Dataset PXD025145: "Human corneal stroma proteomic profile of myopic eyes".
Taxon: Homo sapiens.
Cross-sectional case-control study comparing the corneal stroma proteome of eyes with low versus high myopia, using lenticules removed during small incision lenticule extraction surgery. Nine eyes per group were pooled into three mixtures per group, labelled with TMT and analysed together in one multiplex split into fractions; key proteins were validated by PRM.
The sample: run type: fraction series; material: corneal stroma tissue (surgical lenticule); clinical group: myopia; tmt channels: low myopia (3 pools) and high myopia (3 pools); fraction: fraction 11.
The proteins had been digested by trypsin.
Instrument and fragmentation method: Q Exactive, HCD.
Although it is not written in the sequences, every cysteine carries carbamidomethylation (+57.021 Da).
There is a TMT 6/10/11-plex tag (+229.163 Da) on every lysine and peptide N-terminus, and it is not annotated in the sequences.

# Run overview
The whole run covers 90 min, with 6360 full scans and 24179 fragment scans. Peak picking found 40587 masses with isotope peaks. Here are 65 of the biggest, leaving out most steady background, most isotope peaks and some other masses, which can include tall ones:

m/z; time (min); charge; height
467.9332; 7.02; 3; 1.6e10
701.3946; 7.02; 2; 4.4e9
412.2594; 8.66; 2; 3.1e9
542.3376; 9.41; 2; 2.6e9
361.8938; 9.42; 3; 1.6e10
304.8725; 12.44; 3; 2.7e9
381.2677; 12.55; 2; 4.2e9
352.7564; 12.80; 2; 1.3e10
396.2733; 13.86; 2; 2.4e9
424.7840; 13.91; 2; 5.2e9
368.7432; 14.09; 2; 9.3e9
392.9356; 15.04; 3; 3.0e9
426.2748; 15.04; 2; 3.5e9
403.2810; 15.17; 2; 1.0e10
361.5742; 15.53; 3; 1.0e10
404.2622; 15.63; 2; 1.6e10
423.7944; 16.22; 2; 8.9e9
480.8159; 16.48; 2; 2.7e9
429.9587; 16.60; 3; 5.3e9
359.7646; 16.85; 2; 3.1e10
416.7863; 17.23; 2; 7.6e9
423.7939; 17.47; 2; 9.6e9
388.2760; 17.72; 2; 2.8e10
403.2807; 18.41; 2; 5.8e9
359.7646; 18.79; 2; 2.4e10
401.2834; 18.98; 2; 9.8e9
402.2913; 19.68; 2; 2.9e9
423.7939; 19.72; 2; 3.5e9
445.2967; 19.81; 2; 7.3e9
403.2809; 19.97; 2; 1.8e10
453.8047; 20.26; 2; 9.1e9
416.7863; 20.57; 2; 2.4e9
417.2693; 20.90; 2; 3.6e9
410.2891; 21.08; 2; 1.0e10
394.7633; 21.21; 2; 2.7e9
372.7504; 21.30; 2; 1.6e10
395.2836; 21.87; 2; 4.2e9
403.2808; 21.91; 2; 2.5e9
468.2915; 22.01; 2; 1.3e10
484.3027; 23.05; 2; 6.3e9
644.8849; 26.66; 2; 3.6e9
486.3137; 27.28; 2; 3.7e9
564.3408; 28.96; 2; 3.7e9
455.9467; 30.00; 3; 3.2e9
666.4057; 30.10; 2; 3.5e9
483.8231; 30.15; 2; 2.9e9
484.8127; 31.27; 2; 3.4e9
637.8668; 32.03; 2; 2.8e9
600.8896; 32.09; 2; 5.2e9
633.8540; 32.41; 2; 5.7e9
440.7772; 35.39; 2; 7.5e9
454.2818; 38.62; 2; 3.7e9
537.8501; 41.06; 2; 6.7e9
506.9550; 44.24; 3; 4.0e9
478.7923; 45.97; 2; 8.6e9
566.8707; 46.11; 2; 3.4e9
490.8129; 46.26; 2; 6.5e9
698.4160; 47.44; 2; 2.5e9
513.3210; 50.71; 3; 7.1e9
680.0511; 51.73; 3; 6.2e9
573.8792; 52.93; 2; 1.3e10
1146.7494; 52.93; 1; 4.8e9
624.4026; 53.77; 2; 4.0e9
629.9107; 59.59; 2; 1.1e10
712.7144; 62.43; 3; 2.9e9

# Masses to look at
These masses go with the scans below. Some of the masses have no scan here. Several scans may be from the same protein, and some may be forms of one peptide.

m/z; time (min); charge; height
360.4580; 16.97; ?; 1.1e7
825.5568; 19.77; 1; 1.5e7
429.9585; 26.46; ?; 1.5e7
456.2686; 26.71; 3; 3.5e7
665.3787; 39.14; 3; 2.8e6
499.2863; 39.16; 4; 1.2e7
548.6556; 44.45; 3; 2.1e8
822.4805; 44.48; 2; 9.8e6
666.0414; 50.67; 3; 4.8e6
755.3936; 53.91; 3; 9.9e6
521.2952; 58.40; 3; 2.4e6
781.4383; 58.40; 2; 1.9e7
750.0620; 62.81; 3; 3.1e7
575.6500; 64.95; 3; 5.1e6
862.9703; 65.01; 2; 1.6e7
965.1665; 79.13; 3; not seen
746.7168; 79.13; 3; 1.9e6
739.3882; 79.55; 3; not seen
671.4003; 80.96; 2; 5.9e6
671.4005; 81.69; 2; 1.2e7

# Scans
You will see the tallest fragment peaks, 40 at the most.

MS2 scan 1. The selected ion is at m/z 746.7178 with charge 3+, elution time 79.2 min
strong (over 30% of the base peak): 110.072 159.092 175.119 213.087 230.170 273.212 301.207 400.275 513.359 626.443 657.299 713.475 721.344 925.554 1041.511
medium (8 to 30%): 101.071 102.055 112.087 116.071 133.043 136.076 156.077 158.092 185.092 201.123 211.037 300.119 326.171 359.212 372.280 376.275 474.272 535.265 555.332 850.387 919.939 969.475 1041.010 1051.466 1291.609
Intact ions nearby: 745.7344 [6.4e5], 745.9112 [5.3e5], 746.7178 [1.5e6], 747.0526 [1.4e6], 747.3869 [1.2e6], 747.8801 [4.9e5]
Match: AVLLSPDLQAEEWSCLR with a sodium ion in place of a proton (+21.982 Da); the site is not settled [fairly high, 90%]
Source protein: MAM domain-containing protein 2 (MAMDC2, Q7Z304)
Ions assigned: 101.071 -> Imm-Q; 102.055 -> Imm-E; 112.087 -> Imm-R-NH3; 133.043 -> Imm-C(cam); 158.092 -> y1-NH3; 159.092 -> Imm-W; 175.119 -> y1; 185.092 -> internal-SP; 201.123 -> internal-LS; 230.170 -> intact tag; 273.212 -> a1; 301.207 -> b1; 372.280 -> a2; 400.275 -> b2; 513.359 -> b3; 535.265 -> y4; 626.443 -> b4; 713.475 -> b5; 721.344 -> y5; 850.387 -> y6; 919.939 -> y15^2+; 969.475 -> y16^2+; 1291.609 -> y10

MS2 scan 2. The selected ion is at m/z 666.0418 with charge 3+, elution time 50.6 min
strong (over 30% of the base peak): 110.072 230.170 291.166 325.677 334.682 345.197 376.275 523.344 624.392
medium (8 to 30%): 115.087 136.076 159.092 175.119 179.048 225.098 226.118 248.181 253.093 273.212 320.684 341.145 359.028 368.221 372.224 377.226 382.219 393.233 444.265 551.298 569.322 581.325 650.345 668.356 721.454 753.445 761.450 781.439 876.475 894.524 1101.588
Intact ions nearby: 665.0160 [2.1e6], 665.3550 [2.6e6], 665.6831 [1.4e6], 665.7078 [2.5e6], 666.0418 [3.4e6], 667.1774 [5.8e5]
Match: N(deam)VHSILPQDHTFK at M+1 [fairly high, 90%]
Source protein: MAM domain-containing protein 2 (MAMDC2, Q7Z304)
Ions assigned: 110.072 -> Imm-H; 225.098 -> internal-HS; 226.118 -> internal-PQ; 230.170 -> intact tag; 253.093 -> internal-DH; 291.166 -> b3^2+; 325.677 -> b4-H2O^2+; 334.682 -> b4^2+; 341.145 -> internal-PQD; 345.197 -> b1; 372.224 -> y4-H2O^2+; 376.275 -> y1; 382.219 -> b5-H2O^2+; 444.265 -> b2; 523.344 -> y2; 551.298 -> y7^2+; 581.325 -> b3; 624.392 -> y3; 650.345 -> b4-H2O; 668.356 -> b4; 753.445 -> a5; 761.450 -> y4; 781.439 -> b5; 876.475 -> y5; 894.524 -> b6; 1101.588 -> y7

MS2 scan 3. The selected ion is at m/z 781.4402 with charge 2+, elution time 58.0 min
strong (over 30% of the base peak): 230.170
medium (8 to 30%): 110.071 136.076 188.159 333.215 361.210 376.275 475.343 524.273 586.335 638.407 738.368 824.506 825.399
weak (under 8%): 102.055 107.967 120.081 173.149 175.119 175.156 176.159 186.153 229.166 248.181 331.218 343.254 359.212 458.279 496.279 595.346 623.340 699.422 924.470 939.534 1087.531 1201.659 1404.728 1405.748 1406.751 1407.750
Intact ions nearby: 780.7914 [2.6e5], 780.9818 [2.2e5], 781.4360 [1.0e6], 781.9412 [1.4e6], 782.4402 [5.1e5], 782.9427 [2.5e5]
Match: MYVDSVYVK [high, 99%]
Source protein: MAM domain-containing protein 2 (MAMDC2, Q7Z304)
Ions assigned: 136.076 -> Imm-Y; 230.170 -> intact tag; 333.215 -> a1; 361.210 -> b1; 376.275 -> y1; 475.343 -> y2; 496.279 -> a2; 524.273 -> b2; 595.346 -> a3; 623.340 -> b3; 638.407 -> y3; 738.368 -> b4; 824.506 -> y5; 825.399 -> b5; 924.470 -> b6; 939.534 -> y6; 1087.531 -> b7; 1201.659 -> y8

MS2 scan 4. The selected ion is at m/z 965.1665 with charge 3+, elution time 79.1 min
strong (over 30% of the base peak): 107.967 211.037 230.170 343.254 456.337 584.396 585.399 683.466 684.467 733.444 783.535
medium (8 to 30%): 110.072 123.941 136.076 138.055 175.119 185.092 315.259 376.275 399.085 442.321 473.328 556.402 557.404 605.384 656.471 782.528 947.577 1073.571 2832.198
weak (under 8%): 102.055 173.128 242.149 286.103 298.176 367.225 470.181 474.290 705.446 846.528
Match: LVYQITTSSESLSDPSQLNLYM(ox)R at M+3 [medium, 70%]; LVYQITTSSESLSDP(ox)SQLNLYMR at M+3 [very low, 20%]
Source protein: MAM domain-containing protein 2 (MAMDC2, Q7Z304)
Ions assigned (top candidate): 102.055 -> Imm-E; 136.076 -> Imm-Y; 175.119 -> y1; 230.170 -> intact tag; 315.259 -> a1; 343.254 -> b1; 442.321 -> b2; 605.384 -> b3; 705.446 -> a4; 733.444 -> b4; 846.528 -> b5; 947.577 -> b6; 1073.571 -> y9-CH4SO

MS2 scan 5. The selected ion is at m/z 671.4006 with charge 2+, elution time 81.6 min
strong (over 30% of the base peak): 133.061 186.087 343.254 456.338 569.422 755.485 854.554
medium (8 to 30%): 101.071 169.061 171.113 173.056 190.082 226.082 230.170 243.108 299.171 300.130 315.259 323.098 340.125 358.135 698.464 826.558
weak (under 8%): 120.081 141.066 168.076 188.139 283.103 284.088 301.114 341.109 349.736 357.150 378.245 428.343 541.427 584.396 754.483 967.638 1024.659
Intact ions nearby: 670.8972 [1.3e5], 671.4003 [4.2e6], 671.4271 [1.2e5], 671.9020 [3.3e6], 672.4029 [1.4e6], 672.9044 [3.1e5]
Match: ILIEGVLGQGN [high, 99%]
Source protein: MAM domain-containing protein 2 (MAMDC2, Q7Z304)
Ions assigned: 101.071 -> Imm-Q; 133.061 -> y1; 171.113 -> internal-LG; 173.056 -> y2-NH3; 186.087 -> internal-GQ; 190.082 -> y2; 230.170 -> intact tag; 243.108 -> internal-GQG; 299.171 -> internal-LGQ; 300.130 -> y3-H2O; 301.114 -> y3-NH3; 315.259 -> a1; 343.254 -> b1; 357.150 -> y4-H2O; 358.135 -> y4-NH3; 428.343 -> a2; 456.338 -> b2; 541.427 -> a3; 569.422 -> b3; 698.464 -> b4; 755.485 -> b5; 826.558 -> a6; 854.554 -> b6; 967.638 -> b7; 1024.659 -> b8

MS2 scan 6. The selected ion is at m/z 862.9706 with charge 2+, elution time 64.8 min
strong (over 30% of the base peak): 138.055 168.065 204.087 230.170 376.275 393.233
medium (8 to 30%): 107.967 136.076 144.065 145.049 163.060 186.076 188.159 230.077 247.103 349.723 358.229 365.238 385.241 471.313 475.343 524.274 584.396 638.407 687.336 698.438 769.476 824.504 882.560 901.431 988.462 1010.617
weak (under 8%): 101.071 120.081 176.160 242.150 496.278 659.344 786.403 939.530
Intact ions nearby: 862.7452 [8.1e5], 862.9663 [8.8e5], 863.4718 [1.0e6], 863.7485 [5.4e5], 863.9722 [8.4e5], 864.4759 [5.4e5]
Compared with scan 3, this peptide measures about 163.06 Da heavier. The peaks in common include that scan's y1, y2, y3, y5 and y6. Moved by the same mass: that scan's b1 to 524.274 (b2 here), b2 to 687.336 (b3 here), b3 to 786.403 (b4 here), b4 to 901.431 (b5 here), b5 to 988.462 (b6 here).
Match: YMYVDSVYVK [high, 99%]
Source protein: MAM domain-containing protein 2 (MAMDC2, Q7Z304)
Ions assigned: 136.076 -> Imm-Y; 230.170 -> intact tag; 365.238 -> a1; 376.275 -> y1; 393.233 -> b1; 475.343 -> y2; 496.278 -> a2; 524.274 -> b2; 638.407 -> y3; 659.344 -> a3; 687.336 -> b3; 786.403 -> b4; 824.504 -> y5; 901.431 -> b5; 939.530 -> y6; 988.462 -> b6

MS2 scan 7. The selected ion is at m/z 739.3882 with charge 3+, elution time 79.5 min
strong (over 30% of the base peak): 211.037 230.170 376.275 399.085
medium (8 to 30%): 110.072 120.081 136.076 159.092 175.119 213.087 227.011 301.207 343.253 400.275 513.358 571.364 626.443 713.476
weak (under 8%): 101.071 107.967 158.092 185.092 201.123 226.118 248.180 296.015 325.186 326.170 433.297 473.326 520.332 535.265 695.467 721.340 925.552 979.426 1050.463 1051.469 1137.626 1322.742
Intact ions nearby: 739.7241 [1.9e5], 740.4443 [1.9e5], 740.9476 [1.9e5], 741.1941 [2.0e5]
Against scan 1, the neutral mass is about 21.99 Da lighter. The peaks in common include that scan's b1, b2, b3, b4, b5, y1, y4 and y5.
Match: AVLLSPDLQAEEWSCLR [high, 99%]
Source protein: MAM domain-containing protein 2 (MAMDC2, Q7Z304)
Ions assigned: 101.071 -> Imm-Q; 158.092 -> y1-NH3; 159.092 -> Imm-W; 175.119 -> y1; 230.170 -> intact tag; 301.207 -> b1; 326.170 -> internal-PDL; 400.275 -> b2; 513.358 -> b3; 535.265 -> y4; 626.443 -> b4; 695.467 -> b5-H2O; 713.476 -> b5; 721.340 -> y5; 925.552 -> b7; 979.426 -> y7; 1050.463 -> y8; 1051.469 -> y8 M+1

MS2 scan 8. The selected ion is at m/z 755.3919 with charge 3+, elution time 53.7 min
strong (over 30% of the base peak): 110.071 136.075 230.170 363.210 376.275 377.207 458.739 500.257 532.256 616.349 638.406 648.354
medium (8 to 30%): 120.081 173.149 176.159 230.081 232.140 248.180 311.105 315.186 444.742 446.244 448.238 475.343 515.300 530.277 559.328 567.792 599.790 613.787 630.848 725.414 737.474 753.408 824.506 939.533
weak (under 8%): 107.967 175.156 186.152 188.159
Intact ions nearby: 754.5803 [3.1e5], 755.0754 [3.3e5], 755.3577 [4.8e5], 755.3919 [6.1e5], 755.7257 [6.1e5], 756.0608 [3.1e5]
Relative to scan 6, the neutral mass is about 539.23 Da heavier. Shared peaks include scan 6's y1, y2, y3, y5 and y6.
Match: SELGHYM(ox)YVDSVYVK [high, 99%]
Source protein: MAM domain-containing protein 2 (MAMDC2, Q7Z304)
Ions assigned: 110.071 -> Imm-H; 136.075 -> Imm-Y; 230.170 -> intact tag; 311.105 -> internal-YM(ox); 376.275 -> y1; 377.207 -> b5^2+; 446.244 -> b2; 458.739 -> b6^2+; 475.343 -> y2; 532.256 -> b7^2+; 559.328 -> b3; 613.787 -> b8^2+; 616.349 -> b4; 638.406 -> y3; 725.414 -> a5; 737.474 -> y4; 753.408 -> b5; 824.506 -> y5; 939.533 -> y6

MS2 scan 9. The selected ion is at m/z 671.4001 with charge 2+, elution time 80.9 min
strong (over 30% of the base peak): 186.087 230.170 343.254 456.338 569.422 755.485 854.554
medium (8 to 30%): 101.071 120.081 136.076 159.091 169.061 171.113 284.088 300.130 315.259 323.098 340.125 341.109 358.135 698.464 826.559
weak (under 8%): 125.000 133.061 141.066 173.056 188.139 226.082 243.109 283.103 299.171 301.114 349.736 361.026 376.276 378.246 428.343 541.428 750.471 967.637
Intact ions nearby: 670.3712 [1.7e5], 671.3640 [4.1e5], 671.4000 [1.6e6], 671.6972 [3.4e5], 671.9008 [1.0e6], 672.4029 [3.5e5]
Same precursor as scan 5. Shared peaks include that scan's b1, b2, b3, b4, b5, b6, b7 and y1.
Match: ILIEGVLGQGN [high, 99%]
Source protein: MAM domain-containing protein 2 (MAMDC2, Q7Z304)
Ions assigned: 101.071 -> Imm-Q; 133.061 -> y1; 171.113 -> internal-LG; 173.056 -> y2-NH3; 186.087 -> internal-GQ; 230.170 -> intact tag; 243.109 -> internal-GQG; 299.171 -> internal-LGQ; 300.130 -> y3-H2O; 301.114 -> y3-NH3; 315.259 -> a1; 343.254 -> b1; 358.135 -> y4-NH3; 428.343 -> a2; 456.338 -> b2; 541.428 -> a3; 569.422 -> b3; 698.464 -> b4; 755.485 -> b5; 826.559 -> a6; 854.554 -> b6; 967.637 -> b7

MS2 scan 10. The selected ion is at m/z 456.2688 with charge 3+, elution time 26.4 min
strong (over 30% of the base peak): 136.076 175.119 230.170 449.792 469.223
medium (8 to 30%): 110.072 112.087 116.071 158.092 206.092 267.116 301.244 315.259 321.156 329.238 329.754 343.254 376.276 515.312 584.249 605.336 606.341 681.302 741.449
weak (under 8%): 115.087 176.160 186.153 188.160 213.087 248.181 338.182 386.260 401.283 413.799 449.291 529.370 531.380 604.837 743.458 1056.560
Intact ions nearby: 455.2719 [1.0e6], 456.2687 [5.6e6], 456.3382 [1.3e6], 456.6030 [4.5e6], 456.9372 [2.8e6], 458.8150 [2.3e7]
Match: VKPN(deam)MYR [high, 99%]
Source protein: MAM domain-containing protein 2 (MAMDC2, Q7Z304)
Ions assigned: 112.087 -> Imm-R-NH3; 136.076 -> Imm-Y; 158.092 -> y1-NH3; 175.119 -> y1; 213.087 -> internal-PN(deam); 230.170 -> intact tag; 301.244 -> a1; 321.156 -> y2-NH3; 329.238 -> b1; 338.182 -> y2; 449.792 -> b4^2+; 469.223 -> y3; 515.312 -> b5^2+; 584.249 -> y4; 681.302 -> y5

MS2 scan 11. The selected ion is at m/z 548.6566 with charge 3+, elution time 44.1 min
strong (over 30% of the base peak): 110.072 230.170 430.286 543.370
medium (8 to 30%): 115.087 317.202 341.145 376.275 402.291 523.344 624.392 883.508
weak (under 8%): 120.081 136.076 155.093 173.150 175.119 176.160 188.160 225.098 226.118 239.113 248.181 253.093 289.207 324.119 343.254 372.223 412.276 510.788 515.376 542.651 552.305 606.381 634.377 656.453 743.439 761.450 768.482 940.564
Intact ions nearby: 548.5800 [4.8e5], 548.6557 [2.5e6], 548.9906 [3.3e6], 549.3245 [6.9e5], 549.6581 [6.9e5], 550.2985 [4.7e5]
Match: SILPQDHTFK [high, 99%]
Source protein: MAM domain-containing protein 2 (MAMDC2, Q7Z304)
Ions assigned: 110.072 -> Imm-H; 120.081 -> Imm-F; 225.098 -> internal-DH-CO; 226.118 -> internal-PQ; 230.170 -> intact tag; 239.113 -> internal-HT; 253.093 -> internal-DH; 289.207 -> a1; 317.202 -> b1; 341.145 -> internal-PQD; 372.223 -> y4-H2O^2+; 376.275 -> y1; 402.291 -> a2; 412.276 -> b2-H2O; 430.286 -> b2; 510.788 -> b7^2+; 515.376 -> a3; 523.344 -> y2; 542.651 -> p-H2O^3+; 543.370 -> b3; 552.305 -> b8-H2O^2+; 606.381 -> y3-H2O; 624.392 -> y3; 743.439 -> y4-H2O; 761.450 -> y4; 768.482 -> b5; 883.508 -> b6

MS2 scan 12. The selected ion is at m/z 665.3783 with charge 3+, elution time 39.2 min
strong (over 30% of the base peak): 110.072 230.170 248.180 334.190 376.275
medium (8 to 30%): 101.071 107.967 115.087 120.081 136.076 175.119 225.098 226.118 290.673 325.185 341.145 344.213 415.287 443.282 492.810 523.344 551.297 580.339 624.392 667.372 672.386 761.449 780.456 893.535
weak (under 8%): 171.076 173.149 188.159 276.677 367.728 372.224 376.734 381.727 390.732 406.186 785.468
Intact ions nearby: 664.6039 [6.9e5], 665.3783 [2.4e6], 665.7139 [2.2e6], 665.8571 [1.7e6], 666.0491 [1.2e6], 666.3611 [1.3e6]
Relative to scan 11, this peptide measures about 350.17 Da heavier. The peaks in common include scan 11's y1, y2, y3 and y4. Moved by the same mass: scan 11's b1 to 667.372 (b4 here), b2 to 780.456 (b5 here), b3 to 893.535 (b6 here).
Match: NVHSILPQDHTFK [high, 99%]
Source protein: MAM domain-containing protein 2 (MAMDC2, Q7Z304)
Ions assigned: 101.071 -> Imm-Q; 110.072 -> Imm-H; 120.081 -> Imm-F; 225.098 -> internal-HS; 226.118 -> internal-PQ; 230.170 -> intact tag; 290.673 -> b3^2+; 325.185 -> b4-H2O^2+; 334.190 -> b4^2+; 341.145 -> internal-PQD; 344.213 -> b1; 372.224 -> y4-H2O^2+; 376.275 -> y1; 381.727 -> b5-H2O^2+; 390.732 -> b5^2+; 415.287 -> a2; 443.282 -> b2; 523.344 -> y2; 551.297 -> y7^2+; 580.339 -> b3; 624.392 -> y3; 667.372 -> b4; 761.449 -> y4; 780.456 -> b5; 893.535 -> b6

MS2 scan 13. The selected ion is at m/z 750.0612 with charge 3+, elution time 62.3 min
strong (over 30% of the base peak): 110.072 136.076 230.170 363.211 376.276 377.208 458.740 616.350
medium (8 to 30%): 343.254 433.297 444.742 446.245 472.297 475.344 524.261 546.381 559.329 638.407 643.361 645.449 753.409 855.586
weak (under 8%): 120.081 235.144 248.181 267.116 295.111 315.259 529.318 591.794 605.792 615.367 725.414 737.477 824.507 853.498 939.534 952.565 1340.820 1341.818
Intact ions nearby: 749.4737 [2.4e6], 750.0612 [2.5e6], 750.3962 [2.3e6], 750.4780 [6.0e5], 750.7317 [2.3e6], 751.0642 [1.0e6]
Compared with scan 8, this peptide measures about 15.99 Da lighter. Recurring here: scan 8's b5^2+, b6^2+, y1, y2, y3, y4, y5 and y6. Moved by the same mass, divided by the ion's charge: that scan's b7^2+ to 524.261, b8^2+ to 605.792.
Match: SELGHYMYVDSVYVK [high, 99%]
Source protein: MAM domain-containing protein 2 (MAMDC2, Q7Z304)
Ions assigned: 110.072 -> Imm-H; 136.076 -> Imm-Y; 230.170 -> intact tag; 267.116 -> internal-YM-CO; 295.111 -> internal-YM; 376.276 -> y1; 377.208 -> b5^2+; 446.245 -> b2; 458.740 -> b6^2+; 475.344 -> y2; 524.261 -> b7^2+; 559.329 -> b3; 605.792 -> b8^2+; 616.350 -> b4; 638.407 -> y3; 725.414 -> a5; 737.477 -> y4; 753.409 -> b5; 824.507 -> y5; 939.534 -> y6

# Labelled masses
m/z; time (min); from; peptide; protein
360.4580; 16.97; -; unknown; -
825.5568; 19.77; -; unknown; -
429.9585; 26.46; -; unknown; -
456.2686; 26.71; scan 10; VKPN(deam)MYR; MAMDC2
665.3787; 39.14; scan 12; NVHSILPQDHTFK; MAMDC2
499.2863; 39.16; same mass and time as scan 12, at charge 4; NVHSILPQDHTFK; MAMDC2
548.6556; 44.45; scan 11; SILPQDHTFK; MAMDC2
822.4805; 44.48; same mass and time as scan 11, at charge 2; SILPQDHTFK; MAMDC2
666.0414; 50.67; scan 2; N(deam)VHSILPQDHTFK at M+1; MAMDC2
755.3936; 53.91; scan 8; SELGHYM(ox)YVDSVYVK; MAMDC2
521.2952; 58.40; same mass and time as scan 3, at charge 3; MYVDSVYVK; MAMDC2
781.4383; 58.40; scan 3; MYVDSVYVK; MAMDC2
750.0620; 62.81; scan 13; SELGHYMYVDSVYVK; MAMDC2
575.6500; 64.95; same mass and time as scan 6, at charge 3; YMYVDSVYVK; MAMDC2
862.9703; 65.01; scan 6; YMYVDSVYVK; MAMDC2
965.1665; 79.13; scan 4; LVYQITTSSESLSDPSQLNLYM(ox)R at M+3 (site uncertain); MAMDC2
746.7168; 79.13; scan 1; AVLLSPDLQAEEWSCLR + a sodium ion in place of a proton (+21.982 Da) (site open); MAMDC2
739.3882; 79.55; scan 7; AVLLSPDLQAEEWSCLR; MAMDC2
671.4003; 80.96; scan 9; ILIEGVLGQGN; MAMDC2
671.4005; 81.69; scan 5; ILIEGVLGQGN; MAMDC2

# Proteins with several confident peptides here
- Scans 1, 2, 3, 4, 5, 6, 7, 8, 9, 10, 11, 12 and 13: 9 peptides of MAM domain-containing protein 2 (MAMDC2, Q7Z304). These scans cover residues 66-105, 141-151, 199-226 and 365-371 of its 686 residues.